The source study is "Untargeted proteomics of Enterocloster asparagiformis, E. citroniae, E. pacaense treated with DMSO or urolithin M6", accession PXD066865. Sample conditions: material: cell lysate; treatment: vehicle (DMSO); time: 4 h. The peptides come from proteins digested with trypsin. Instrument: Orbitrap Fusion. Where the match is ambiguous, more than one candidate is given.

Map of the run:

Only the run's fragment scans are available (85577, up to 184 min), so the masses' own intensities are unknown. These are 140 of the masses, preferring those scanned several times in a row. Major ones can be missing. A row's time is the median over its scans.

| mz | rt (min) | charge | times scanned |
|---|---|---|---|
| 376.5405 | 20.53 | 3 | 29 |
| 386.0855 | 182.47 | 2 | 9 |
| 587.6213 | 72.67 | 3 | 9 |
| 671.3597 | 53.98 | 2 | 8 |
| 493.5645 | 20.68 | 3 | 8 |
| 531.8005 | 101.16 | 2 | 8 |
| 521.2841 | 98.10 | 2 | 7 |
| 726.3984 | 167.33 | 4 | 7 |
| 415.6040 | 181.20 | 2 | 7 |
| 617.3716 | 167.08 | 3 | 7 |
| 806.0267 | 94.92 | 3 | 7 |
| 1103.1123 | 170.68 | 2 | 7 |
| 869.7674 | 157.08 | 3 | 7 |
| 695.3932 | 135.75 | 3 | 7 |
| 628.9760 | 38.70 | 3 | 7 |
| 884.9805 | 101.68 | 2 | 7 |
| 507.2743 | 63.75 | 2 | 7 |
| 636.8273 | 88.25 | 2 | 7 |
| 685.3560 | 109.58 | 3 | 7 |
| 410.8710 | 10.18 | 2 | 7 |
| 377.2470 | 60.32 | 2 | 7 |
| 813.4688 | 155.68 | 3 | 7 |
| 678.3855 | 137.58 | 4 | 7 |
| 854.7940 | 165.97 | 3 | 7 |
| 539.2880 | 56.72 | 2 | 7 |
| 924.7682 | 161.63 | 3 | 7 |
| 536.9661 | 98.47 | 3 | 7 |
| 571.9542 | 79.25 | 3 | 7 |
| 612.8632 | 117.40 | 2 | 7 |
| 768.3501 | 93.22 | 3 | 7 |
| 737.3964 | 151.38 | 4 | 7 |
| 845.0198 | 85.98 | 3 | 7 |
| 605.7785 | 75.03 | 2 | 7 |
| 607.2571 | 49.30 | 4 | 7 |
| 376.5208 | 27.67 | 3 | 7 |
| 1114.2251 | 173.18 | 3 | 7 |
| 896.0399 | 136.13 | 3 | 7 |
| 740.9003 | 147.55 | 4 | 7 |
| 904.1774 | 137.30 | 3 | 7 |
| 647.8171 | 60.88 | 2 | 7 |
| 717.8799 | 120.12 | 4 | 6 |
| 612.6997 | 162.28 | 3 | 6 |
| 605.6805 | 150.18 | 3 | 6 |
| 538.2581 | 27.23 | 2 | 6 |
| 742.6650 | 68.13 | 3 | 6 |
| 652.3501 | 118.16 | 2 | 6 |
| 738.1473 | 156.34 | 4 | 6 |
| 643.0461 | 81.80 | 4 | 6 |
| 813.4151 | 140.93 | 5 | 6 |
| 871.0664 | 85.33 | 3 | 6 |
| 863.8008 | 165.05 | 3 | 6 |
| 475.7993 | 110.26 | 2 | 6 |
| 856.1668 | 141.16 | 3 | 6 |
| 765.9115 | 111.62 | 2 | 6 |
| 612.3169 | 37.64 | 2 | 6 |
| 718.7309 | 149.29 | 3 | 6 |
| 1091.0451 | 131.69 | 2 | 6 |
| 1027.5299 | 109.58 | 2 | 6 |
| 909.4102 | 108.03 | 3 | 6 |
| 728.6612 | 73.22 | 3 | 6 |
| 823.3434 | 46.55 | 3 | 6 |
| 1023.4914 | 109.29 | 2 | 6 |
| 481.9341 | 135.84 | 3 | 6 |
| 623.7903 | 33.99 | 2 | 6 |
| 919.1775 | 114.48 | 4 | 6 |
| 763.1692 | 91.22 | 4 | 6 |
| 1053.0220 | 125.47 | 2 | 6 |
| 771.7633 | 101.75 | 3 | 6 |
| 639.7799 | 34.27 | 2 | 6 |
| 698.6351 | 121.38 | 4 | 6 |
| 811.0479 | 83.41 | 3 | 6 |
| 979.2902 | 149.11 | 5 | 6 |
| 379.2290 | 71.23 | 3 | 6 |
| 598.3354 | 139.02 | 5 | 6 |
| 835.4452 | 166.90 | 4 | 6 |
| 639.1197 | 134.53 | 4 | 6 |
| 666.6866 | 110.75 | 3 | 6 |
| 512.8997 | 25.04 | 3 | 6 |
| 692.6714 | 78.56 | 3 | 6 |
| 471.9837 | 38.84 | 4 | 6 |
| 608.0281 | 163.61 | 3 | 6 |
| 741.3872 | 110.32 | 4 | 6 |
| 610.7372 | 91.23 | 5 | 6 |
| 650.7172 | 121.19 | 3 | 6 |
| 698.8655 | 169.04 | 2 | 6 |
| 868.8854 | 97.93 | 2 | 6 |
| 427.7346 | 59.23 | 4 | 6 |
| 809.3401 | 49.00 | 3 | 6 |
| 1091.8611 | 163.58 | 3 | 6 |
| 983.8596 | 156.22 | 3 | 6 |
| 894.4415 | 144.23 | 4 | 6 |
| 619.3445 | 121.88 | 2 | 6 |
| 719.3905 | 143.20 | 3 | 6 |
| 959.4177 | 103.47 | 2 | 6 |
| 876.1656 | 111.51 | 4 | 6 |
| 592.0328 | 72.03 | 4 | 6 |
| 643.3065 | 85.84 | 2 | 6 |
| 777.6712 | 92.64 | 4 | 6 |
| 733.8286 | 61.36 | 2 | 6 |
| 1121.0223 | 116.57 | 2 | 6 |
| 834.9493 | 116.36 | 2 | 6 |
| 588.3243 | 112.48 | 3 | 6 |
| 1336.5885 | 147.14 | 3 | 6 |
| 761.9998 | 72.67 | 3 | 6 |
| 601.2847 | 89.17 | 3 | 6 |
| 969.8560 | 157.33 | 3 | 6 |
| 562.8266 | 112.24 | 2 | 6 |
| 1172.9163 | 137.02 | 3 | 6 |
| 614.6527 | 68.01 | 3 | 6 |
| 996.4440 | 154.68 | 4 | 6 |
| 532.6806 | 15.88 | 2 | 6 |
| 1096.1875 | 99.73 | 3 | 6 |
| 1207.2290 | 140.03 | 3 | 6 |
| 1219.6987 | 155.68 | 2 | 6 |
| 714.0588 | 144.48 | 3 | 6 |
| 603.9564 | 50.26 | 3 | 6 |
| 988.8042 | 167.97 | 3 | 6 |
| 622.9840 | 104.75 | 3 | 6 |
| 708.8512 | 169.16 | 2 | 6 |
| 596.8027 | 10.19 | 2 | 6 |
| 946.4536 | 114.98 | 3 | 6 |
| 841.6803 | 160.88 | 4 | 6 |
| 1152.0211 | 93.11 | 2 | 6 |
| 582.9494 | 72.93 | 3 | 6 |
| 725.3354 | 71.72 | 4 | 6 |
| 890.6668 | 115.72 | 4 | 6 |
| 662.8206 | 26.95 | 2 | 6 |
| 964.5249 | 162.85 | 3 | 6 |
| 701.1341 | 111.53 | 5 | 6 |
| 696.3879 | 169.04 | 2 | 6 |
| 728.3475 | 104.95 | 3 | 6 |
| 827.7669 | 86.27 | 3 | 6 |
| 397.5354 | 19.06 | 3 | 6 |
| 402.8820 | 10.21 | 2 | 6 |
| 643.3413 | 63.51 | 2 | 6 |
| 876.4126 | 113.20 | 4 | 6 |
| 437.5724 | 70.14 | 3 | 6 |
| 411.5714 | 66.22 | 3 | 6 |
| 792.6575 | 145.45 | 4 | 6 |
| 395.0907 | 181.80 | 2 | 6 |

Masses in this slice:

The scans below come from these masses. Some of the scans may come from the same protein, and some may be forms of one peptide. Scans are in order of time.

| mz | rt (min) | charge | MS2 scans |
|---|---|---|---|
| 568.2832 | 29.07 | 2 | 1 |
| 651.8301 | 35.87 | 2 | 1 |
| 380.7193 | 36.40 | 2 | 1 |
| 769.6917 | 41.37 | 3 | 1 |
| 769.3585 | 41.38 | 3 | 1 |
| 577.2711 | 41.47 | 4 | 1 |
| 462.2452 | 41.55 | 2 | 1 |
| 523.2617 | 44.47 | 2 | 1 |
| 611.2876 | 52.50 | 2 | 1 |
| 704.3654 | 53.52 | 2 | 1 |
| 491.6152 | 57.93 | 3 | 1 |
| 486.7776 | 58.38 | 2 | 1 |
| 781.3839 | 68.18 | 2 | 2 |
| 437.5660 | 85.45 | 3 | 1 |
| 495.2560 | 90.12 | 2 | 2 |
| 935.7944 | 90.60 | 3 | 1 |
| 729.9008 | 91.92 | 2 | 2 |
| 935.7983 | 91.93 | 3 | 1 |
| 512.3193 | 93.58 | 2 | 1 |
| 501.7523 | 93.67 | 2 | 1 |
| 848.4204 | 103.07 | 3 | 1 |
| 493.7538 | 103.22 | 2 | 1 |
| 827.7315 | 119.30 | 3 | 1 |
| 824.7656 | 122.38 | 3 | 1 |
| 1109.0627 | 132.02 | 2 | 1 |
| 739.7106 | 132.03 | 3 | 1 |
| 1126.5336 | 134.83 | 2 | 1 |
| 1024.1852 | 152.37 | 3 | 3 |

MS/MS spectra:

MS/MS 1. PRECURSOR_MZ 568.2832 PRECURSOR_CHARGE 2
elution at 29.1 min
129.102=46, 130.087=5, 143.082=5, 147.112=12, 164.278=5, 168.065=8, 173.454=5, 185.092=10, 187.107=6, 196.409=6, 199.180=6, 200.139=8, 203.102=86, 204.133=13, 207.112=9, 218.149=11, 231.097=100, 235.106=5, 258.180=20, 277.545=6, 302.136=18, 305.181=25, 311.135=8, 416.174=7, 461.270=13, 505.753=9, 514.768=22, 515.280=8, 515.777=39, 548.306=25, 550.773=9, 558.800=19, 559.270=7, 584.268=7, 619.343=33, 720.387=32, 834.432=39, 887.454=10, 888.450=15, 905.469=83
Sequences that fit:
1) TEANTASGVTGK | 99%
Fragment annotation:
129.102=46 y1-18, 130.087=5 y1-17, 143.082=5 n/a, 147.112=12 y1, 164.278=5 n/a, 168.065=8 n/a, 173.454=5 n/a, 185.092=10 n/a, 187.107=6 y2-17, 196.409=6 n/a, 199.180=6 n/a, 200.139=8 n/a, 203.102=86 a2, 204.133=13 y2, 207.112=9 n/a, 218.149=11 n/a, 231.097=100 b2, 235.106=5 n/a, 258.180=20 n/a, 277.545=6 n/a, 302.136=18 b3, 305.181=25 y3, 311.135=8 n/a, 416.174=7 b4, 461.270=13 y5, 505.753=9 n/a, 514.768=22 n/a, 515.280=8 n/a, 515.777=39 n/a, 548.306=25 y6, 550.773=9 n/a, 558.800=19 n/a, 559.270=7 p-18^2, 584.268=7 n/a, 619.343=33 y7, 720.387=32 y8, 834.432=39 y9, 887.454=10 y10-18, 888.450=15 y10-17, 905.469=83 y10

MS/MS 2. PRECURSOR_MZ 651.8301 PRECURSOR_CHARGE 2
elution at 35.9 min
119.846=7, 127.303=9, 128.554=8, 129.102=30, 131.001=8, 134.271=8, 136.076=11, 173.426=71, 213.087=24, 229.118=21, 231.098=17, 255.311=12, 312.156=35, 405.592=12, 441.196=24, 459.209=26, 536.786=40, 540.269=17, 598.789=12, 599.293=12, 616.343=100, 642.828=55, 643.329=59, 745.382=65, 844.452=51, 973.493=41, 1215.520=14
Sequences that fit:
1) ETVEVEPSREK | 99%
Fragment annotation:
119.846=7 n/a, 127.303=9 n/a, 128.554=8 n/a, 129.102=30 y1-18, 131.001=8 n/a, 134.271=8 n/a, 136.076=11 n/a, 173.426=71 n/a, 213.087=24 b2-18, 229.118=21 internal VE, 231.098=17 b2, 255.311=12 n/a, 312.156=35 b3-18, 405.592=12 n/a, 441.196=24 b4-18, 459.209=26 b4, 536.786=40 y9^2, 540.269=17 b5-18, 598.789=12 n/a, 599.293=12 n/a, 616.343=100 y5, 642.828=55 p-18^2, 643.329=59 p-18^2 isotope, 745.382=65 y6, 844.452=51 y7, 973.493=41 y8, 1215.520=14 n/a

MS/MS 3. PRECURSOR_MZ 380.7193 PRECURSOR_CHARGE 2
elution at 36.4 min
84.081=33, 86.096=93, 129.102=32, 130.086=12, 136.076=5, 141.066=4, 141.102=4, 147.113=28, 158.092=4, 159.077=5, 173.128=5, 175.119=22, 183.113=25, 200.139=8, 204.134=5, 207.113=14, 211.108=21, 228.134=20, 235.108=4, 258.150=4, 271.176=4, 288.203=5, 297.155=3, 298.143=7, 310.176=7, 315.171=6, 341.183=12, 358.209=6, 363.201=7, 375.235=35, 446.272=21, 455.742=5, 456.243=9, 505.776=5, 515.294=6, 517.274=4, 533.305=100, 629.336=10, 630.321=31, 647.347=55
Sequences that fit:
1) LNSASIR | 90%
Fragment annotation:
84.081=33 n/a, 86.096=93 imm. L/I, 129.102=32 n/a, 130.086=12 n/a, 136.076=5 n/a, 141.066=4 internal SA-18, 141.102=4 n/a, 147.113=28 n/a, 158.092=4 y1-17, 159.077=5 internal SA, 173.128=5 n/a, 175.119=22 y1, 183.113=25 n/a, 200.139=8 a2, 204.134=5 n/a, 207.113=14 n/a, 211.108=21 b2-17, 228.134=20 b2, 235.108=4 n/a, 258.150=4 y5-18^2, 271.176=4 y2-17, 288.203=5 y2, 297.155=3 b3-18, 298.143=7 b3-17, 310.176=7 n/a, 315.171=6 n/a, 341.183=12 n/a, 358.209=6 y3-17, 363.201=7 n/a, 375.235=35 y3, 446.272=21 y4, 455.742=5 n/a, 456.243=9 n/a, 505.776=5 n/a, 515.294=6 y5-18, 517.274=4 n/a, 533.305=100 y5, 629.336=10 y6-18, 630.321=31 y6-17, 647.347=55 y6

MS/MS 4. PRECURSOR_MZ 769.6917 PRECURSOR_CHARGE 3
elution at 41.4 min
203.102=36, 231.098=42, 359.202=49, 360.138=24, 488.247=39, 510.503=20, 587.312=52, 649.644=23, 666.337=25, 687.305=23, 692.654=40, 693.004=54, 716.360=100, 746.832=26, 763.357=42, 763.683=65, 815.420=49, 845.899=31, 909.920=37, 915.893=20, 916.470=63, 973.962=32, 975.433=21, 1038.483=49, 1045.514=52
Sequences that fit:
1) TEEKENEDGTKETVEVEPSR at M+1 | 99%
Fragment annotation:
203.102=36 a2, 231.098=42 b2, 359.202=49 y3, 360.138=24 b3, 488.247=39 y4, 510.503=20 n/a, 587.312=52 y5, 649.644=23 y17^3, 666.337=25 y12^2, 687.305=23 n/a, 692.654=40 n/a, 693.004=54 n/a, 716.360=100 y6, 746.832=26 n/a, 763.357=42 p-18^3, 763.683=65 p-17^3, 815.420=49 y7, 845.899=31 n/a, 909.920=37 b16^2, 915.893=20 n/a, 916.470=63 y8, 973.962=32 y17^2, 975.433=21 n/a, 1038.483=49 y18^2, 1045.514=52 y9

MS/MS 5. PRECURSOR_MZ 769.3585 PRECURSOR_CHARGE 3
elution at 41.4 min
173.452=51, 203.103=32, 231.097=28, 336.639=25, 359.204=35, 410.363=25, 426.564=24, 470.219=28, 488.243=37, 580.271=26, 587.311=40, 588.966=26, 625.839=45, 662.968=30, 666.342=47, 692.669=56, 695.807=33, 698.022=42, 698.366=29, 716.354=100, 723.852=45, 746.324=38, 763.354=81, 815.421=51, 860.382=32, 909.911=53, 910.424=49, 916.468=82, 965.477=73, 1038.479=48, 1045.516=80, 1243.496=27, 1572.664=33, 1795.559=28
Sequences that fit:
1) TEEKENEDGTKETVEVEPSR | 99%
Fragment annotation:
173.452=51 n/a, 203.103=32 a2, 231.097=28 b2, 336.639=25 n/a, 359.204=35 y3, 410.363=25 n/a, 426.564=24 n/a, 470.219=28 b4-18, 488.243=37 n/a, 580.271=26 n/a, 587.311=40 y5, 588.966=26 n/a, 625.839=45 n/a, 662.968=30 n/a, 666.342=47 y12^2, 692.669=56 n/a, 695.807=33 b12^2, 698.022=42 n/a, 698.366=29 n/a, 716.354=100 y6, 723.852=45 y13^2, 746.324=38 b13^2, 763.354=81 p-18^3, 815.421=51 y7, 860.382=32 b15^2, 909.911=53 b16^2, 910.424=49 n/a, 916.468=82 y8, 965.477=73 n/a, 1038.479=48 y18^2, 1045.516=80 y9, 1243.496=27 n/a, 1572.664=33 n/a, 1795.559=28 n/a

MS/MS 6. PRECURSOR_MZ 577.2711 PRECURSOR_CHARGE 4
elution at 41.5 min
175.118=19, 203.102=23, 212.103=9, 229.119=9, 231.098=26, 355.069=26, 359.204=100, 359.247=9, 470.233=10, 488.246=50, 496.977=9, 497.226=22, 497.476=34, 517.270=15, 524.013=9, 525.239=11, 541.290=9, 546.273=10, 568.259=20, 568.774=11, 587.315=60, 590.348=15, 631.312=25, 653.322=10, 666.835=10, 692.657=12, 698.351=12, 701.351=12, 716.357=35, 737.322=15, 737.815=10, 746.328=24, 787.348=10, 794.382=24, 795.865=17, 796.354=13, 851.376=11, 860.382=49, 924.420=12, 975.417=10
The same neutral mass as scan 5, in a different charge state and at about the same time. Shared peaks include that scan's b2, b13^2, b15^2, y3, y5 and y6.
Sequences that fit:
1) TEEKENEDGTKETVEVEPSR | 90%
Fragment annotation:
175.118=19 y1, 203.102=23 a2, 212.103=9 n/a, 229.119=9 internal VE, 231.098=26 b2, 355.069=26 n/a, 359.204=100 y3, 359.247=9 n/a, 470.233=10 y4-18, 488.246=50 y4, 496.977=9 n/a, 497.226=22 n/a, 497.476=34 n/a, 517.270=15 n/a, 524.013=9 n/a, 525.239=11 n/a, 541.290=9 n/a, 546.273=10 n/a, 568.259=20 n/a, 568.774=11 n/a, 587.315=60 y5, 590.348=15 n/a, 631.312=25 n/a, 653.322=10 n/a, 666.835=10 n/a, 692.657=12 y18^3, 698.351=12 y6-18, 701.351=12 n/a, 716.357=35 y6, 737.322=15 b13-18^2, 737.815=10 b13-17^2, 746.328=24 b13^2, 787.348=10 b14-17^2, 794.382=24 n/a, 795.865=17 b14^2, 796.354=13 n/a, 851.376=11 b15-18^2, 860.382=49 b15^2, 924.420=12 n/a, 975.417=10 n/a

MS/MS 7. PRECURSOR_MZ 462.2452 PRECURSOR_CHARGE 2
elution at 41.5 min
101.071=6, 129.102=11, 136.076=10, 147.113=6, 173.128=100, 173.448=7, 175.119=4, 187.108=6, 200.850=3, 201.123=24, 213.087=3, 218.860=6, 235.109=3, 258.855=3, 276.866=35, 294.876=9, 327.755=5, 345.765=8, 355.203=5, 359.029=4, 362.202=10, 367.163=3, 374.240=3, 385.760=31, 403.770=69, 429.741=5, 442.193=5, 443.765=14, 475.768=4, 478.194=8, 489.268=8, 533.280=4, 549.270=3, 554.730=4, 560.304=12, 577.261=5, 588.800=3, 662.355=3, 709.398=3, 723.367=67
Sequences that fit:
1) TVYADQVK | 99%
Fragment annotation:
101.071=6 imm. Q, 129.102=11 y1-18, 136.076=10 imm. Y, 147.113=6 y1, 173.128=100 a2, 173.448=7 n/a, 175.119=4 n/a, 187.108=6 n/a, 200.850=3 n/a, 201.123=24 b2, 213.087=3 n/a, 218.860=6 n/a, 235.109=3 internal YA, 258.855=3 n/a, 276.866=35 n/a, 294.876=9 n/a, 327.755=5 n/a, 345.765=8 n/a, 355.203=5 n/a, 359.029=4 n/a, 362.202=10 n/a, 367.163=3 n/a, 374.240=3 y3, 385.760=31 n/a, 403.770=69 n/a, 429.741=5 n/a, 442.193=5 n/a, 443.765=14 n/a, 475.768=4 n/a, 478.194=8 internal YADQ, 489.268=8 y4, 533.280=4 n/a, 549.270=3 n/a, 554.730=4 n/a, 560.304=12 y5, 577.261=5 n/a, 588.800=3 n/a, 662.355=3 n/a, 709.398=3 n/a, 723.367=67 y6

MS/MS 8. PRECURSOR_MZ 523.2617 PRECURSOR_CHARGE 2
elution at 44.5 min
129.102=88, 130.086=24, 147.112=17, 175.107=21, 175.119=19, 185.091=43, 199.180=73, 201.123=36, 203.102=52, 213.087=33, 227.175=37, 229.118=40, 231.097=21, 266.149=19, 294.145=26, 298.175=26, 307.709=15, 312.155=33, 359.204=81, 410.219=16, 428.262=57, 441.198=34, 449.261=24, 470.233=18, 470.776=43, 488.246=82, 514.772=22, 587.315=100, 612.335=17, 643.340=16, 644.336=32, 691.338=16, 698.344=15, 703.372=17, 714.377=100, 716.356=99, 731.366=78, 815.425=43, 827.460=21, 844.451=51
Against scan 2, this peptide measures about 257.14 Da lighter. Recurring here: that scan's b2. Moved by the same mass: scan 2's y5 to 359.204 (y3 here), y6 to 488.246 (y4 here), y7 to 587.315 (y5 here), y8 to 716.356 (y6 here).
Sequences that fit:
1) ETVEVEPSR | 99%
Fragment annotation:
129.102=88 n/a, 130.086=24 n/a, 147.112=17 n/a, 175.107=21 n/a, 175.119=19 y1, 185.091=43 n/a, 199.180=73 n/a, 201.123=36 n/a, 203.102=52 a2, 213.087=33 b2-18, 227.175=37 n/a, 229.118=40 n/a, 231.097=21 b2, 266.149=19 n/a, 294.145=26 n/a, 298.175=26 n/a, 307.709=15 n/a, 312.155=33 b3-18, 359.204=81 y3, 410.219=16 n/a, 428.262=57 n/a, 441.198=34 b4-18, 449.261=24 n/a, 470.233=18 y4-18, 470.776=43 n/a, 488.246=82 y4, 514.772=22 n/a, 587.315=100 y5, 612.335=17 n/a, 643.340=16 n/a, 644.336=32 n/a, 691.338=16 n/a, 698.344=15 y6-18, 703.372=17 n/a, 714.377=100 n/a, 716.356=99 y6, 731.366=78 n/a, 815.425=43 y7, 827.460=21 n/a, 844.451=51 n/a

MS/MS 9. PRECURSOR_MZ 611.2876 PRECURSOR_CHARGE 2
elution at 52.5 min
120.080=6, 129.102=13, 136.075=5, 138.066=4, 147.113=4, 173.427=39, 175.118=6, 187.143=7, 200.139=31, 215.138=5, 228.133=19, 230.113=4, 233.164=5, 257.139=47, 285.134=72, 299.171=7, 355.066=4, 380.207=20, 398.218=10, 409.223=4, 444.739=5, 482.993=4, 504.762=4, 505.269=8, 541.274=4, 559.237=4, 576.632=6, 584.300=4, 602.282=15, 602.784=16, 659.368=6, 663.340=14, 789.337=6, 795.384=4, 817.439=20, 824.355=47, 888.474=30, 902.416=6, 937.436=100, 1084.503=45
Sequences that fit:
1) HFLC[+58.0055]GTGTTAR | 90%
Fragment annotation:
120.080=6 imm. F, 129.102=13 n/a, 136.075=5 n/a, 138.066=4 n/a, 147.113=4 n/a, 173.427=39 n/a, 175.118=6 y1, 187.143=7 n/a, 200.139=31 n/a, 215.138=5 n/a, 228.133=19 n/a, 230.113=4 n/a, 233.164=5 n/a, 257.139=47 a2, 285.134=72 b2, 299.171=7 n/a, 355.066=4 n/a, 380.207=20 b3-18, 398.218=10 b3, 409.223=4 n/a, 444.739=5 n/a, 482.993=4 n/a, 504.762=4 n/a, 505.269=8 y5, 541.274=4 n/a, 559.237=4 b4, 576.632=6 n/a, 584.300=4 n/a, 602.282=15 p-18^2, 602.784=16 p-18^2 isotope, 659.368=6 n/a, 663.340=14 y7, 789.337=6 n/a, 795.384=4 n/a, 817.439=20 n/a, 824.355=47 y8, 888.474=30 n/a, 902.416=6 n/a, 937.436=100 y9, 1084.503=45 y10

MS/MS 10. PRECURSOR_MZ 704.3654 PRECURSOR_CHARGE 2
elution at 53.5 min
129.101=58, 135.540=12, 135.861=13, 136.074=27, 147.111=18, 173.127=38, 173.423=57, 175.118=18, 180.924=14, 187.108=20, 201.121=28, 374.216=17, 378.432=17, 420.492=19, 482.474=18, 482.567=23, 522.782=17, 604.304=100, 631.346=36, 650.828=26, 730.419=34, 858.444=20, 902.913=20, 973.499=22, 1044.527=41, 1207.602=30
Against scan 7, the neutral mass is about 484.24 Da heavier. The peaks in common include scan 7's b2. Moved by the same mass: scan 7's y1 to 631.346 (y6 here), y4 to 973.499 (y9 here), y5 to 1044.527 (y10 here), y6 to 1207.602 (y11 here).
Sequences that fit:
1) TVYADQVKEAAGR | 99%
Fragment annotation:
129.101=58 n/a, 135.540=12 n/a, 135.861=13 n/a, 136.074=27 imm. Y, 147.111=18 n/a, 173.127=38 a2, 173.423=57 n/a, 175.118=18 y1, 180.924=14 n/a, 187.108=20 n/a, 201.121=28 b2, 374.216=17 y4, 378.432=17 n/a, 420.492=19 n/a, 482.474=18 n/a, 482.567=23 n/a, 522.782=17 y10^2, 604.304=100 y11^2, 631.346=36 y6, 650.828=26 n/a, 730.419=34 y7, 858.444=20 n/a, 902.913=20 n/a, 973.499=22 y9, 1044.527=41 y10, 1207.602=30 y11

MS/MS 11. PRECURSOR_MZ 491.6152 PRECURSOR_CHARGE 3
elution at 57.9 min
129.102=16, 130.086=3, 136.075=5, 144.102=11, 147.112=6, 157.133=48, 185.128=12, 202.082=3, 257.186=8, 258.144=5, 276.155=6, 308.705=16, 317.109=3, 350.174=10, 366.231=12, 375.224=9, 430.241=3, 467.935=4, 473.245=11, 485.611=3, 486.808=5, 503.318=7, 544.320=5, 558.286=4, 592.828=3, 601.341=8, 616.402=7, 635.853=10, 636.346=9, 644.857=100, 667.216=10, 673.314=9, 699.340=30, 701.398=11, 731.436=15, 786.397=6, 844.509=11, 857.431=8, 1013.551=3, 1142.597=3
Sequences that fit:
1) ALSNDKLDIKVEK | 99%
Fragment annotation:
129.102=16 y1-18, 130.086=3 y1-17, 136.075=5 n/a, 144.102=11 n/a, 147.112=6 y1, 157.133=48 a2, 185.128=12 b2, 202.082=3 internal SN, 257.186=8 n/a, 258.144=5 y2-18, 276.155=6 y2, 308.705=16 y5^2, 317.109=3 internal SND, 350.174=10 n/a, 366.231=12 n/a, 375.224=9 y3, 430.241=3 y11^3, 467.935=4 y12^3, 473.245=11 n/a, 485.611=3 p-18^3, 486.808=5 y8^2, 503.318=7 y4, 544.320=5 y9^2, 558.286=4 n/a, 592.828=3 y10-17^2, 601.341=8 y10^2, 616.402=7 y5, 635.853=10 y11-18^2, 636.346=9 y11-17^2, 644.857=100 y11^2, 667.216=10 n/a, 673.314=9 n/a, 699.340=30 n/a, 701.398=11 y12^2, 731.436=15 n/a, 786.397=6 n/a, 844.509=11 y7, 857.431=8 b8, 1013.551=3 n/a, 1142.597=3 n/a

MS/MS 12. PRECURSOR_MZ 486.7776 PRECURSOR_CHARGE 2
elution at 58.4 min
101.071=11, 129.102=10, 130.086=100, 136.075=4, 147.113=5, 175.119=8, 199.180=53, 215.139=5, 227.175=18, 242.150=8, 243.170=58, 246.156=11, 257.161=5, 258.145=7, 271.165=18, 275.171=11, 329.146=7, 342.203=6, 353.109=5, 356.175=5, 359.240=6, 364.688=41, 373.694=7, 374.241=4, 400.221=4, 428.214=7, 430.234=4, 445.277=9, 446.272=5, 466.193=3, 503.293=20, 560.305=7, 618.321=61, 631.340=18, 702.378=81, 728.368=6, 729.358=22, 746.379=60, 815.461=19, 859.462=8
Sequences that fit:
1) ILENGSLAR | 98%
Fragment annotation:
101.071=11 n/a, 129.102=10 n/a, 130.086=100 n/a, 136.075=4 n/a, 147.113=5 n/a, 175.119=8 y1, 199.180=53 a2, 215.139=5 n/a, 227.175=18 b2, 242.150=8 n/a, 243.170=58 n/a, 246.156=11 y2, 257.161=5 n/a, 258.145=7 internal GSL, 271.165=18 n/a, 275.171=11 n/a, 329.146=7 n/a, 342.203=6 n/a, 353.109=5 n/a, 356.175=5 n/a, 359.240=6 y3, 364.688=41 y7-18^2, 373.694=7 y7^2, 374.241=4 n/a, 400.221=4 n/a, 428.214=7 n/a, 430.234=4 y8^2, 445.277=9 n/a, 446.272=5 y4, 466.193=3 n/a, 503.293=20 y5, 560.305=7 n/a, 618.321=61 n/a, 631.340=18 n/a, 702.378=81 n/a, 728.368=6 y7-18, 729.358=22 y7-17, 746.379=60 y7, 815.461=19 n/a, 859.462=8 y8

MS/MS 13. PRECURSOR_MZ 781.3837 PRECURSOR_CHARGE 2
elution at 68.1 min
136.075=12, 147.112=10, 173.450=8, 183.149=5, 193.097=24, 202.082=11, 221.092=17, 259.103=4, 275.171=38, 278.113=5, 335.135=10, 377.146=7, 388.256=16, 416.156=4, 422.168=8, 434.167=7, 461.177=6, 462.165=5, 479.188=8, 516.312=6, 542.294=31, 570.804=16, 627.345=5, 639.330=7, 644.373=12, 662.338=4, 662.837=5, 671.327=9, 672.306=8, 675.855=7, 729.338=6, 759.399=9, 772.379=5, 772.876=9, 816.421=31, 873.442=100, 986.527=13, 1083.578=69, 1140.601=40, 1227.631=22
Sequences that fit:
1) GYNSGPLGGDQQIGAK | 99%
Fragment annotation:
136.075=12 imm. Y, 147.112=10 y1, 173.450=8 n/a, 183.149=5 n/a, 193.097=24 a2, 202.082=11 internal NS, 221.092=17 b2, 259.103=4 internal NSG, 275.171=38 y3, 278.113=5 internal YN, 335.135=10 b3, 377.146=7 n/a, 388.256=16 y4, 416.156=4 n/a, 422.168=8 b4, 434.167=7 n/a, 461.177=6 b5-18, 462.165=5 b5-17, 479.188=8 b5, 516.312=6 y5, 542.294=31 y11^2, 570.804=16 y12^2, 627.345=5 y6-17, 639.330=7 n/a, 644.373=12 y6, 662.338=4 y14-18^2, 662.837=5 y14-18^2 isotope, 671.327=9 n/a, 672.306=8 n/a, 675.855=7 n/a, 729.338=6 n/a, 759.399=9 y7, 772.379=5 p-18^2, 772.876=9 p-17^2, 816.421=31 y8, 873.442=100 y9, 986.527=13 y10, 1083.578=69 y11, 1140.601=40 y12, 1227.631=22 y13

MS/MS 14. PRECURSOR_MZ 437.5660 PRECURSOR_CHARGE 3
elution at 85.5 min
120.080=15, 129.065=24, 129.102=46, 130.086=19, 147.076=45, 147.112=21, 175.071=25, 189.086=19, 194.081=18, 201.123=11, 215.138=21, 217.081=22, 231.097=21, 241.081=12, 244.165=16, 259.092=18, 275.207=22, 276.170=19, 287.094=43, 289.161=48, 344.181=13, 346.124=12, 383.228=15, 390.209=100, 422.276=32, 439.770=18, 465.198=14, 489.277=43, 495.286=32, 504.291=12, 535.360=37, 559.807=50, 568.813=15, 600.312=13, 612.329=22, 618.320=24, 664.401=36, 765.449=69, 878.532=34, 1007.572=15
Sequences that fit:
1) SSEELTELFKK | 99%
Fragment annotation:
120.080=15 imm. F, 129.065=24 n/a, 129.102=46 y1-18, 130.086=19 y1-17, 147.076=45 a2, 147.112=21 y1, 175.071=25 b2, 189.086=19 internal SE-28, 194.081=18 n/a, 201.123=11 n/a, 215.138=21 internal LT, 217.081=22 internal SE, 231.097=21 internal TE, 241.081=12 internal EE-18, 244.165=16 n/a, 259.092=18 internal EE, 275.207=22 y2, 276.170=19 internal FK, 287.094=43 n/a, 289.161=48 n/a, 344.181=13 internal ELT, 346.124=12 internal SEE, 383.228=15 y6^2, 390.209=100 n/a, 422.276=32 y3, 439.770=18 y7^2, 465.198=14 n/a, 489.277=43 n/a, 495.286=32 y8-18^2, 504.291=12 y8^2, 535.360=37 y4, 559.807=50 y9-18^2, 568.813=15 y9^2, 600.312=13 n/a, 612.329=22 y10^2, 618.320=24 n/a, 664.401=36 y5, 765.449=69 y6, 878.532=34 y7, 1007.572=15 y8

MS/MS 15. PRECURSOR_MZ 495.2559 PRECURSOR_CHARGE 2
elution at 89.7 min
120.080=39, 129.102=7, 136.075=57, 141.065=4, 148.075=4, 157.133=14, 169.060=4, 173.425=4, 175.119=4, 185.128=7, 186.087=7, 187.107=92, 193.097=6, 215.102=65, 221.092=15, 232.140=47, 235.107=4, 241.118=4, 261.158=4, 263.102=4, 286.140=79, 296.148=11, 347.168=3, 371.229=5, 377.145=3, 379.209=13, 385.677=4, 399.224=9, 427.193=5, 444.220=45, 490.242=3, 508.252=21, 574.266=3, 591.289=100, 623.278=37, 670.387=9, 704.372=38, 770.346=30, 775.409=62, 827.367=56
Sequences that fit:
1) DVAIFPDGR | 99%
Fragment annotation:
120.080=39 imm. F, 129.102=7 n/a, 136.075=57 n/a, 141.065=4 n/a, 148.075=4 n/a, 157.133=14 internal AI-28, 169.060=4 n/a, 173.425=4 n/a, 175.119=4 y1, 185.128=7 internal AI, 186.087=7 n/a, 187.107=92 a2, 193.097=6 n/a, 215.102=65 b2, 221.092=15 n/a, 232.140=47 y2, 235.107=4 n/a, 241.118=4 n/a, 261.158=4 internal IF, 263.102=4 n/a, 286.140=79 b3, 296.148=11 y5^2, 347.168=3 y3, 371.229=5 a4, 377.145=3 n/a, 379.209=13 n/a, 385.677=4 n/a, 399.224=9 b4, 427.193=5 y4-17, 444.220=45 y4, 490.242=3 n/a, 508.252=21 n/a, 574.266=3 y5-17, 591.289=100 y5, 623.278=37 n/a, 670.387=9 n/a, 704.372=38 y6, 770.346=30 n/a, 775.409=62 y7, 827.367=56 n/a
Further peaks fit a co-eluting peptide: YGFDEFGR (2+), giving b2 at 221.092, y3 at 379.209, y4 at 508.252, y5 at 623.278, y6 at 770.346, y7 at 827.367

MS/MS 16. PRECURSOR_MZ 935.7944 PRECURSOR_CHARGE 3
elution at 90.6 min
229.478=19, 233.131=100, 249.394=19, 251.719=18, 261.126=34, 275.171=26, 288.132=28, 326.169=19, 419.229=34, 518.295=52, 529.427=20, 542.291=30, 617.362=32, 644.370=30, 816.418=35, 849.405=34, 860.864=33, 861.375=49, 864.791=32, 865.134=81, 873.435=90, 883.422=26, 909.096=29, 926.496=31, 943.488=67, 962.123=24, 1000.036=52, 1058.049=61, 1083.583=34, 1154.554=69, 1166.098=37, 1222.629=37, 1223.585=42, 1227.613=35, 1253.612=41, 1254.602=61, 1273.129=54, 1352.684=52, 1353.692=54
Relative to scan 13, the neutral mass is about 1243.61 Da heavier. Shared peaks include scan 13's y3, y6, y8, y9, y11 and y11^2.
Sequences that fit:
1) M[Oxidation]ITDNTDLPVKGYNSGPLGGDQQIGAK | 90%
Fragment annotation:
229.478=19 n/a, 233.131=100 a2, 249.394=19 n/a, 251.719=18 n/a, 261.126=34 b2, 275.171=26 y3, 288.132=28 n/a, 326.169=19 internal DLP, 419.229=34 n/a, 518.295=52 n/a, 529.427=20 n/a, 542.291=30 y11^2, 617.362=32 n/a, 644.370=30 y6, 816.418=35 y8, 849.405=34 n/a, 860.864=33 n/a, 861.375=49 n/a, 864.791=32 n/a, 865.134=81 n/a, 873.435=90 y9, 883.422=26 n/a, 909.096=29 n/a, 926.496=31 n/a, 943.488=67 y19^2, 962.123=24 n/a, 1000.036=52 y20^2, 1058.049=61 n/a, 1083.583=34 y11, 1154.554=69 n/a, 1166.098=37 n/a, 1222.629=37 n/a, 1223.585=42 n/a, 1227.613=35 n/a, 1253.612=41 n/a, 1254.602=61 n/a, 1273.129=54 y25^2, 1352.684=52 n/a, 1353.692=54 n/a
Further peaks fit a co-eluting peptide: FSALVVVGDGNGHVGVGTGK (2+), giving b4 at 419.229, b5 at 518.295, b6 at 617.362, y13 at 1154.554, y14 at 1253.612, b14 at 1352.684

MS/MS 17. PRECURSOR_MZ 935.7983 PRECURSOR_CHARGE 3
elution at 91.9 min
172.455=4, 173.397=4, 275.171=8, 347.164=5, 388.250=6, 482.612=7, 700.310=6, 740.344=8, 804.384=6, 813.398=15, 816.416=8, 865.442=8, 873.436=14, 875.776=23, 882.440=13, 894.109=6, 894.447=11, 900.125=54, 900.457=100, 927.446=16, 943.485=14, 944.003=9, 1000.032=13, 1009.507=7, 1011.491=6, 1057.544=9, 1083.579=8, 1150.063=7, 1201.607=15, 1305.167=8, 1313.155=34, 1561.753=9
The same precursor as scan 16. Shared peaks include scan 16's y3, y8, y9, y11, y19^2 and y20^2.
Sequences that fit:
1) M[Oxidation]ITDNTDLPVKGYNSGPLGGDQQIGAK | 90%
Fragment annotation:
172.455=4 n/a, 173.397=4 n/a, 275.171=8 y3, 347.164=5 n/a, 388.250=6 y4, 482.612=7 n/a, 700.310=6 n/a, 740.344=8 n/a, 804.384=6 n/a, 813.398=15 n/a, 816.416=8 y8, 865.442=8 n/a, 873.436=14 y9, 875.776=23 n/a, 882.440=13 n/a, 894.109=6 n/a, 894.447=11 n/a, 900.125=54 n/a, 900.457=100 n/a, 927.446=16 n/a, 943.485=14 y19^2, 944.003=9 n/a, 1000.032=13 y20^2, 1009.507=7 n/a, 1011.491=6 n/a, 1057.544=9 y21^2, 1083.579=8 y11, 1150.063=7 n/a, 1201.607=15 n/a, 1305.167=8 n/a, 1313.155=34 n/a, 1561.753=9 y16

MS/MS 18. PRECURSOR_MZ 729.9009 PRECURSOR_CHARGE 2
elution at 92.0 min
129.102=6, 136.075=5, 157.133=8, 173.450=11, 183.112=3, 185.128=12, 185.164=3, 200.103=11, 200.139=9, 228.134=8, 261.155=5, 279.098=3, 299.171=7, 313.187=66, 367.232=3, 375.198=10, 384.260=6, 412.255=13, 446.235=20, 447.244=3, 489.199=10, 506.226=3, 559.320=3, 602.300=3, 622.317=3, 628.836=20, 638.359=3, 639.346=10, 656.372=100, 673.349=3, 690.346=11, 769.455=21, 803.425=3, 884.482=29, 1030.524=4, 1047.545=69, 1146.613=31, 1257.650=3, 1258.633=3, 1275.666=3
Sequences that fit:
1) IAQVYDIPIANNK | 99%
Fragment annotation:
129.102=6 y1-18, 136.075=5 imm. Y, 157.133=8 a2, 173.450=11 n/a, 183.112=3 n/a, 185.128=12 b2, 185.164=3 n/a, 200.103=11 internal AQ, 200.139=9 internal QV-28, 228.134=8 internal QV, 261.155=5 y2, 279.098=3 internal YD, 299.171=7 internal AQV, 313.187=66 b3, 367.232=3 n/a, 375.198=10 y3, 384.260=6 a4, 412.255=13 b4, 446.235=20 y4, 447.244=3 n/a, 489.199=10 n/a, 506.226=3 internal QVYD, 559.320=3 y5, 602.300=3 n/a, 622.317=3 n/a, 628.836=20 y11-18^2, 638.359=3 n/a, 639.346=10 y6-17, 656.372=100 y6, 673.349=3 n/a, 690.346=11 b6, 769.455=21 y7, 803.425=3 b7, 884.482=29 y8, 1030.524=4 y9-17, 1047.545=69 y9, 1146.613=31 y10, 1257.650=3 y11-17, 1258.633=3 n/a, 1275.666=3 n/a

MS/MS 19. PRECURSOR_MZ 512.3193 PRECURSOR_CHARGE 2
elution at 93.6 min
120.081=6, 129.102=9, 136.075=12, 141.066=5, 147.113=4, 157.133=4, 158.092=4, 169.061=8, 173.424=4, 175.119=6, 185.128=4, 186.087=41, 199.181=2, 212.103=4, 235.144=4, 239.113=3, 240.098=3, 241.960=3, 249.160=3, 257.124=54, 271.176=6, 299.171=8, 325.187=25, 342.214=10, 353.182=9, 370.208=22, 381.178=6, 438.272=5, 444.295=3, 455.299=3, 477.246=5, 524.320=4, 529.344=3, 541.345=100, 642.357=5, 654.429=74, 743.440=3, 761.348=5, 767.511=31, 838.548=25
Sequences that fit:
1) ANAILPGLVR | 99%
Fragment annotation:
120.081=6 n/a, 129.102=9 n/a, 136.075=12 n/a, 141.066=5 n/a, 147.113=4 n/a, 157.133=4 internal AI-28, 158.092=4 a2, 169.061=8 b2-17, 173.424=4 n/a, 175.119=6 y1, 185.128=4 internal AI, 186.087=41 b2, 199.181=2 n/a, 212.103=4 n/a, 235.144=4 n/a, 239.113=3 b3-18, 240.098=3 b3-17, 241.960=3 n/a, 249.160=3 n/a, 257.124=54 b3, 271.176=6 y5^2, 299.171=8 internal NAI, 325.187=25 n/a, 342.214=10 a4, 353.182=9 b4-17, 370.208=22 b4, 381.178=6 n/a, 438.272=5 n/a, 444.295=3 y4, 455.299=3 n/a, 477.246=5 n/a, 524.320=4 y5-17, 529.344=3 n/a, 541.345=100 y5, 642.357=5 n/a, 654.429=74 y6, 743.440=3 n/a, 761.348=5 n/a, 767.511=31 y7, 838.548=25 y8

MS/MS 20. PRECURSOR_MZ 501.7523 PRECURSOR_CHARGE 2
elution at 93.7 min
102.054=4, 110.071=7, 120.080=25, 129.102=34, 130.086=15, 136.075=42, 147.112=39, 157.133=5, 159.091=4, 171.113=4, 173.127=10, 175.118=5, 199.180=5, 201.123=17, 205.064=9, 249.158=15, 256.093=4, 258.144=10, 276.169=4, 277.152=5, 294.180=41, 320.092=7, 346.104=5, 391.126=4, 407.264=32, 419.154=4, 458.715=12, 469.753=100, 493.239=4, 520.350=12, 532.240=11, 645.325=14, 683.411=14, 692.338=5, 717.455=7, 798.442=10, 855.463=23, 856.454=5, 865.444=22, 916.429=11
Sequences that fit:
1) M[Oxidation]GDYILFK | 99%
Fragment annotation:
102.054=4 n/a, 110.071=7 n/a, 120.080=25 imm. F, 129.102=34 y1-18, 130.086=15 y1-17, 136.075=42 imm. Y, 147.112=39 y1, 157.133=5 n/a, 159.091=4 n/a, 171.113=4 n/a, 173.127=10 n/a, 175.118=5 n/a, 199.180=5 n/a, 201.123=17 n/a, 205.064=9 b2, 249.158=15 n/a, 256.093=4 b3-64, 258.144=10 n/a, 276.169=4 y2-18, 277.152=5 y2-17, 294.180=41 y2, 320.092=7 b3, 346.104=5 n/a, 391.126=4 n/a, 407.264=32 y3, 419.154=4 b4-64, 458.715=12 n/a, 469.753=100 p-64^2, 493.239=4 p-17^2, 520.350=12 y4, 532.240=11 b5-64, 645.325=14 b6-64, 683.411=14 y5, 692.338=5 n/a, 717.455=7 n/a, 798.442=10 y6, 855.463=23 y7, 856.454=5 n/a, 865.444=22 n/a, 916.429=11 n/a

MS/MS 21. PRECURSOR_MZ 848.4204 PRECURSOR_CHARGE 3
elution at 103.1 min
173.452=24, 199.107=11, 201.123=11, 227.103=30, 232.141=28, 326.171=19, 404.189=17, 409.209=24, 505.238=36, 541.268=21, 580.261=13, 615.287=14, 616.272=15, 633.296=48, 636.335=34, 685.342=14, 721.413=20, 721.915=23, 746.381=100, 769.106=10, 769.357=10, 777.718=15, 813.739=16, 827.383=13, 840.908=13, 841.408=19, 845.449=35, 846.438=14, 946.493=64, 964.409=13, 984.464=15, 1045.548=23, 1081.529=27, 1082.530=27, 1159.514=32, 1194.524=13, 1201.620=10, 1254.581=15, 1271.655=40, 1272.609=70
Sequences that fit: no peptide assigned

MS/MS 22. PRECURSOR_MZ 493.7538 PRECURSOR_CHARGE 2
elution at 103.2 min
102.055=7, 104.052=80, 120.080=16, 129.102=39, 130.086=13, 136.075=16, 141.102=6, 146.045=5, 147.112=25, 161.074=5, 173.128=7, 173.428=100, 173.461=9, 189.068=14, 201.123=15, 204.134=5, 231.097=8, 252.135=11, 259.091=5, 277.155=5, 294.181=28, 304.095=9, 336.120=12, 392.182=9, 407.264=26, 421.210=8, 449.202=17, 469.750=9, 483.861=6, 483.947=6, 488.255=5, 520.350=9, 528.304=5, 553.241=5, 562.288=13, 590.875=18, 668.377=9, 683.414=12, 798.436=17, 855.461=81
Compared with scan 20, the neutral mass is about 16.00 Da lighter. The peaks in common include that scan's y1, y2, y3, y4, y5, y6 and y7. Shifted by that mass: scan 20's b2 to 189.068, b3 to 304.095.
Sequences that fit:
1) MGDYILFK | 99%
Fragment annotation:
102.055=7 n/a, 104.052=80 imm. M, 120.080=16 imm. F, 129.102=39 y1-18, 130.086=13 y1-17, 136.075=16 imm. Y, 141.102=6 n/a, 146.045=5 n/a, 147.112=25 y1, 161.074=5 a2, 173.128=7 n/a, 173.428=100 n/a, 173.461=9 n/a, 189.068=14 b2, 201.123=15 n/a, 204.134=5 n/a, 231.097=8 n/a, 252.135=11 n/a, 259.091=5 n/a, 277.155=5 y2-17, 294.181=28 y2, 304.095=9 b3, 336.120=12 internal GDY, 392.182=9 internal DYI, 407.264=26 y3, 421.210=8 n/a, 449.202=17 internal GDYI, 469.750=9 n/a, 483.861=6 n/a, 483.947=6 n/a, 488.255=5 n/a, 520.350=9 y4, 528.304=5 n/a, 553.241=5 n/a, 562.288=13 n/a, 590.875=18 n/a, 668.377=9 n/a, 683.414=12 y5, 798.436=17 y6, 855.461=81 y7

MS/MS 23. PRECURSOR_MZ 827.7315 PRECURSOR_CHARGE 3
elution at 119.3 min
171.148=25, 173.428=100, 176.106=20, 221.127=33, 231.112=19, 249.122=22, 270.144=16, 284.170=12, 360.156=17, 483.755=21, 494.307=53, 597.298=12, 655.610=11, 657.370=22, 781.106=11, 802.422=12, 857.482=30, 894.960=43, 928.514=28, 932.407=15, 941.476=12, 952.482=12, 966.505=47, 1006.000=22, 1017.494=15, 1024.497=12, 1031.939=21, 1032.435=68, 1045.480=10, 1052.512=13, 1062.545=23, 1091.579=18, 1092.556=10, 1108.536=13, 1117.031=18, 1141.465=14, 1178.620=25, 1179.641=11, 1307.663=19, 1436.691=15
Sequences that fit:
1) FTEAEDPAALEESYASLYPLHK | 99%
Fragment annotation:
171.148=25 n/a, 173.428=100 n/a, 176.106=20 n/a, 221.127=33 a2, 231.112=19 b2-18, 249.122=22 b2, 270.144=16 n/a, 284.170=12 y2, 360.156=17 b3-18, 483.755=21 n/a, 494.307=53 y4, 597.298=12 n/a, 655.610=11 n/a, 657.370=22 y5, 781.106=11 n/a, 802.422=12 n/a, 857.482=30 y7, 894.960=43 y16^2, 928.514=28 y8, 932.407=15 b9, 941.476=12 n/a, 952.482=12 y17^2, 966.505=47 n/a, 1006.000=22 n/a, 1017.494=15 n/a, 1024.497=12 n/a, 1031.939=21 n/a, 1032.435=68 n/a, 1045.480=10 b10, 1052.512=13 y19^2, 1062.545=23 n/a, 1091.579=18 y9, 1092.556=10 n/a, 1108.536=13 y20-17^2, 1117.031=18 y20^2, 1141.465=14 n/a, 1178.620=25 y10, 1179.641=11 n/a, 1307.663=19 y11, 1436.691=15 y12

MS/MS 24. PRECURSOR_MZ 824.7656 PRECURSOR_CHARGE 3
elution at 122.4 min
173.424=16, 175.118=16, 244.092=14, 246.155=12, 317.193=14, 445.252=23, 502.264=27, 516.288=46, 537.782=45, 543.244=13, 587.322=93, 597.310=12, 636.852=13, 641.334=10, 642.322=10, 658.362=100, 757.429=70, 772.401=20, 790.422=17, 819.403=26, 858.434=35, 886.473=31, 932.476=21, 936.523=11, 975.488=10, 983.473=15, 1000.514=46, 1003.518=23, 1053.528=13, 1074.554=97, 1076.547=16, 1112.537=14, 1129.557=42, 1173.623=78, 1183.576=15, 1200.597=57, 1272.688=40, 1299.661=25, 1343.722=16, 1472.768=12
Sequences that fit:
1) VRLYGDDIAAVVAENEVAAAQAAR | 99%
Fragment annotation:
173.424=16 n/a, 175.118=16 y1, 244.092=14 internal EN, 246.155=12 y2, 317.193=14 y3, 445.252=23 y4, 502.264=27 b9^2, 516.288=46 y5, 537.782=45 b10^2, 543.244=13 n/a, 587.322=93 y6, 597.310=12 n/a, 636.852=13 b12^2, 641.334=10 y7-17, 642.322=10 n/a, 658.362=100 y7, 757.429=70 y8, 772.401=20 n/a, 790.422=17 n/a, 819.403=26 b7, 858.434=35 b16^2, 886.473=31 y9, 932.476=21 b8, 936.523=11 n/a, 975.488=10 n/a, 983.473=15 n/a, 1000.514=46 y10, 1003.518=23 b9, 1053.528=13 n/a, 1074.554=97 b10, 1076.547=16 n/a, 1112.537=14 y11-17, 1129.557=42 y11, 1173.623=78 b11, 1183.576=15 y12-17, 1200.597=57 y12, 1272.688=40 b12, 1299.661=25 y13, 1343.722=16 b13, 1472.768=12 b14

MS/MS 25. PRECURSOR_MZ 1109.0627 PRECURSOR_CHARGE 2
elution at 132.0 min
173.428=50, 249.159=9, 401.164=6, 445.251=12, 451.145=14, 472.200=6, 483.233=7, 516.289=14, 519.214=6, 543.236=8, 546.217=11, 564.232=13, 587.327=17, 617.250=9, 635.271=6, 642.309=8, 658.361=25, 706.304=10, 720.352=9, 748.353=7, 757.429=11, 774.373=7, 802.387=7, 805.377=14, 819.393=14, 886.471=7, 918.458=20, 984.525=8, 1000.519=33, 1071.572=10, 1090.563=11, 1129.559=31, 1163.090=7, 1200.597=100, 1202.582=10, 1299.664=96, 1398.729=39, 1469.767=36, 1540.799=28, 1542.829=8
Relative to scan 24, this peptide measures about 255.16 Da lighter. Recurring here: scan 24's y6, y7, y8, y9, y10, y11, y12 and y13. Moved by the same mass: that scan's b7 to 564.232 (b5 here), b9 to 748.353 (b7 here), b10 to 819.393 (b8 here), b11 to 918.458 (b9 here).
Sequences that fit:
1) LYGDDIAAVVAENEVAAAQAAR | 99%
Fragment annotation:
173.428=50 n/a, 249.159=9 a2, 401.164=6 internal GDDI, 445.251=12 y4, 451.145=14 internal YGDD, 472.200=6 internal ENEV, 483.233=7 n/a, 516.289=14 y5, 519.214=6 n/a, 543.236=8 n/a, 546.217=11 b5-18, 564.232=13 b5, 587.327=17 y6, 617.250=9 n/a, 635.271=6 n/a, 642.309=8 n/a, 658.361=25 y7, 706.304=10 n/a, 720.352=9 a7, 748.353=7 b7, 757.429=11 y8, 774.373=7 n/a, 802.387=7 n/a, 805.377=14 n/a, 819.393=14 b8, 886.471=7 y9, 918.458=20 b9, 984.525=8 n/a, 1000.519=33 y10, 1071.572=10 n/a, 1090.563=11 n/a, 1129.559=31 y11, 1163.090=7 n/a, 1200.597=100 y12, 1202.582=10 n/a, 1299.664=96 y13, 1398.729=39 y14, 1469.767=36 y15, 1540.799=28 y16, 1542.829=8 n/a

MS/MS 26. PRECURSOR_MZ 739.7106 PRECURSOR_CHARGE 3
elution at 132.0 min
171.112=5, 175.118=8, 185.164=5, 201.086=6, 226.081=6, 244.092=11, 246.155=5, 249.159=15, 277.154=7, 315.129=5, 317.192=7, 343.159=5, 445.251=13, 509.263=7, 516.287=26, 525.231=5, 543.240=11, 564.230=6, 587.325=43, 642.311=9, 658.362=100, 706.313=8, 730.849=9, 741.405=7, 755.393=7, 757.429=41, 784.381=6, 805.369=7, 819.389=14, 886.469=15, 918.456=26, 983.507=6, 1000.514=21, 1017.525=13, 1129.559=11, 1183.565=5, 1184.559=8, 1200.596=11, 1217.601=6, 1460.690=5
Same neutral mass as scan 25, in a different charge state and at about the same time. Shared peaks include that scan's y5, y6, y7, y8, y9, y10, y11 and y12.
Sequences that fit:
1) LYGDDIAAVVAENEVAAAQAAR | 99%
Fragment annotation:
171.112=5 internal AV, 175.118=8 y1, 185.164=5 n/a, 201.086=6 internal AE, 226.081=6 internal EN-18, 244.092=11 internal EN, 246.155=5 y2, 249.159=15 a2, 277.154=7 b2, 315.129=5 internal AEN, 317.192=7 y3, 343.159=5 internal NEV, 445.251=13 y4, 509.263=7 n/a, 516.287=26 y5, 525.231=5 n/a, 543.240=11 n/a, 564.230=6 b5, 587.325=43 y6, 642.311=9 n/a, 658.362=100 y7, 706.313=8 n/a, 730.849=9 n/a, 741.405=7 n/a, 755.393=7 n/a, 757.429=41 y8, 784.381=6 n/a, 805.369=7 n/a, 819.389=14 b8, 886.469=15 y9, 918.456=26 b9, 983.507=6 n/a, 1000.514=21 y10, 1017.525=13 b10, 1129.559=11 y11, 1183.565=5 y12-17, 1184.559=8 n/a, 1200.596=11 y12, 1217.601=6 b12, 1460.690=5 b14

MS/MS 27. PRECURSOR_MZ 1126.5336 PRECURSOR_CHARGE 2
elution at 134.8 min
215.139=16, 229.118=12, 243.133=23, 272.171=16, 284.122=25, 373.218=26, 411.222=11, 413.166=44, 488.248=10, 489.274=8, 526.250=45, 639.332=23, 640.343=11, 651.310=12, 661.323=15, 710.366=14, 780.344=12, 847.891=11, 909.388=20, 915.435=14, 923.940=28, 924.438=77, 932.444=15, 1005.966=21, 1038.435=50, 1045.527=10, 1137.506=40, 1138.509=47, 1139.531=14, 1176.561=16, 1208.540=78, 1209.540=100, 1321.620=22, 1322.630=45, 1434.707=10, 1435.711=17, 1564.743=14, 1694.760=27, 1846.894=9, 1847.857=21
Sequences that fit:
1) ELYPGEELIAVEEEYDTPR | 99%
Fragment annotation:
215.139=16 a2, 229.118=12 n/a, 243.133=23 b2, 272.171=16 y2, 284.122=25 internal PGE, 373.218=26 y3, 411.222=11 n/a, 413.166=44 internal PGEE, 488.248=10 y4, 489.274=8 n/a, 526.250=45 internal PGEEL, 639.332=23 internal PGEELI, 640.343=11 n/a, 651.310=12 y5, 661.323=15 y11^2, 710.366=14 n/a, 780.344=12 y6, 847.891=11 n/a, 909.388=20 y7, 915.435=14 y16-17^2, 923.940=28 y16^2, 924.438=77 n/a, 932.444=15 n/a, 1005.966=21 n/a, 1038.435=50 y8, 1045.527=10 n/a, 1137.506=40 y9, 1138.509=47 y9 isotope, 1139.531=14 n/a, 1176.561=16 n/a, 1208.540=78 y10, 1209.540=100 y10 isotope, 1321.620=22 y11, 1322.630=45 n/a, 1434.707=10 y12, 1435.711=17 n/a, 1564.743=14 n/a, 1694.760=27 n/a, 1846.894=9 y16, 1847.857=21 n/a

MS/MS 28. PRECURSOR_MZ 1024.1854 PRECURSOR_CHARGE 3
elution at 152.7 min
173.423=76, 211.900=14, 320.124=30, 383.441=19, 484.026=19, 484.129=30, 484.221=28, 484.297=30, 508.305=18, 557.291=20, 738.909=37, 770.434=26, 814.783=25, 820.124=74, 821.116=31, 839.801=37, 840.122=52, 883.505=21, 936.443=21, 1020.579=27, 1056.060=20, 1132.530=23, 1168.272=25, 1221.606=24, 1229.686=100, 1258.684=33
Sequences that fit: unassigned

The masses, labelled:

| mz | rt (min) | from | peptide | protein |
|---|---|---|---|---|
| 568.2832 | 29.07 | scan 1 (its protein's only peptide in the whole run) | TEANTASGVTGK | Cell wall-associated NlpC family hydrolase (A0ABV2FX33) (rests on one peptide) |
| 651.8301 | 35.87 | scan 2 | ETVEVEPSREK | ATPase/histidine kinase/DNA gyrase B/HSP90 domain protein (C0CZA9) |
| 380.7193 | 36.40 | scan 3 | LNSASIR | 6-phosphogluconolactonase (C0DBF1) |
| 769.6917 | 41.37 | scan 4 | TEEKENEDGTKETVEVEPSR at M+1 | ATPase/histidine kinase/DNA gyrase B/HSP90 domain protein (C0CZA9) |
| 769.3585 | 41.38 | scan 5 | TEEKENEDGTKETVEVEPSR | ATPase/histidine kinase/DNA gyrase B/HSP90 domain protein (C0CZA9) |
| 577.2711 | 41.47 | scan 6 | TEEKENEDGTKETVEVEPSR | ATPase/histidine kinase/DNA gyrase B/HSP90 domain protein (C0CZA9) |
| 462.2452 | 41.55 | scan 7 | TVYADQVK | Aldehyde oxidase and xanthine dehydrogenase, molybdopterin binding domain protein (C0D4P2) |
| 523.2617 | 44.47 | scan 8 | ETVEVEPSR | ATPase/histidine kinase/DNA gyrase B/HSP90 domain protein (C0CZA9) |
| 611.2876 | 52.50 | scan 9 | HFLC[+58.0055]GTGTTAR | mgsA |
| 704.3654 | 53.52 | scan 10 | TVYADQVKEAAGR | Aldehyde oxidase and xanthine dehydrogenase, molybdopterin binding domain protein (C0D4P2) |
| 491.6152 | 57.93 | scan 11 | ALSNDKLDIKVEK | ATPase/histidine kinase/DNA gyrase B/HSP90 domain protein (C0CZA9) |
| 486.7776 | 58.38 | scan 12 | ILENGSLAR | 6-phosphogluconolactonase (C0DBF1) |
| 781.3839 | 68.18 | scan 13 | GYNSGPLGGDQQIGAK | mgsA |
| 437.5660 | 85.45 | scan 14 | SSEELTELFKK | ATPase/histidine kinase/DNA gyrase B/HSP90 domain protein (C0CZA9) |
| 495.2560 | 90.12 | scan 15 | DVAIFPDGR | 6-phosphogluconolactonase (C0DBF1) |
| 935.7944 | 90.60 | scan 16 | M[Oxidation]ITDNTDLPVKGYNSGPLGGDQQIGAK | mgsA |
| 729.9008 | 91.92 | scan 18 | IAQVYDIPIANNK | mgsA |
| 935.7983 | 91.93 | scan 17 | M[Oxidation]ITDNTDLPVKGYNSGPLGGDQQIGAK | mgsA |
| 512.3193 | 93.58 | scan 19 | ANAILPGLVR | Putative aldose dehydrogenase (C0CUI5) |
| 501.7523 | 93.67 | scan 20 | M[Oxidation]GDYILFK | ATPase/histidine kinase/DNA gyrase B/HSP90 domain protein (C0CZA9) |
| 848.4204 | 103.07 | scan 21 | unknown | - |
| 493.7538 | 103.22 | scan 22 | MGDYILFK | ATPase/histidine kinase/DNA gyrase B/HSP90 domain protein (C0CZA9) |
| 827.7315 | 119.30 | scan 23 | FTEAEDPAALEESYASLYPLHK | Putative aldose dehydrogenase (C0CUI5) |
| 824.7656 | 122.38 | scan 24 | VRLYGDDIAAVVAENEVAAAQAAR | Aldehyde oxidase and xanthine dehydrogenase, molybdopterin binding domain protein (C0D4P2) |
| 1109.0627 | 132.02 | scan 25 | LYGDDIAAVVAENEVAAAQAAR | Aldehyde oxidase and xanthine dehydrogenase, molybdopterin binding domain protein (C0D4P2) |
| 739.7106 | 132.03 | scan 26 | LYGDDIAAVVAENEVAAAQAAR | Aldehyde oxidase and xanthine dehydrogenase, molybdopterin binding domain protein (C0D4P2) |
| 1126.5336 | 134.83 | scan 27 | ELYPGEELIAVEEEYDTPR | Aldehyde oxidase and xanthine dehydrogenase, molybdopterin binding domain protein (C0D4P2) |
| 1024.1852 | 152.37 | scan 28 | unknown | - |

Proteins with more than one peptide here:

- Scans 2, 4, 5, 6, 8, 11, 14, 20 and 22: 6 peptides of ATPase/histidine kinase/DNA gyrase B/HSP90 domain protein (CLOSTASPAR_02336, C0CZA9, [Clostridium] asparagiforme). These scans cover residues 239-260, 436-443 and 539-562 of its 669 residues.
- Scans 3, 12 and 15: 3 peptides of 6-phosphogluconolactonase (CLOSTASPAR_06606, C0DBF1, [Clostridium] asparagiforme). These scans cover residues 69-84 and 298-306 of its 351 residues.
- Scans 7, 10, 24, 25, 26 and 27: 5 peptides of Aldehyde oxidase and xanthine dehydrogenase, molybdopterin binding domain protein (CLOSTASPAR_04237, C0D4P2, [Clostridium] asparagiforme). These scans cover residues 101-124, 183-201 and 580-592 of its 728 residues.
- Scans 9, 13, 16, 17 and 18: 4 peptides of Methylglyoxal synthase (mgsA, A0A3E2VE57, Enterocloster citroniae). These scans cover residues 40-77 and 108-120 of its 154 residues.
- Scans 19 and 23: 2 peptides of Putative aldose dehydrogenase (CLOSTASPAR_00677, C0CUI5, [Clostridium] asparagiforme). These scans cover residues 170-179 and 187-208 of its 243 residues.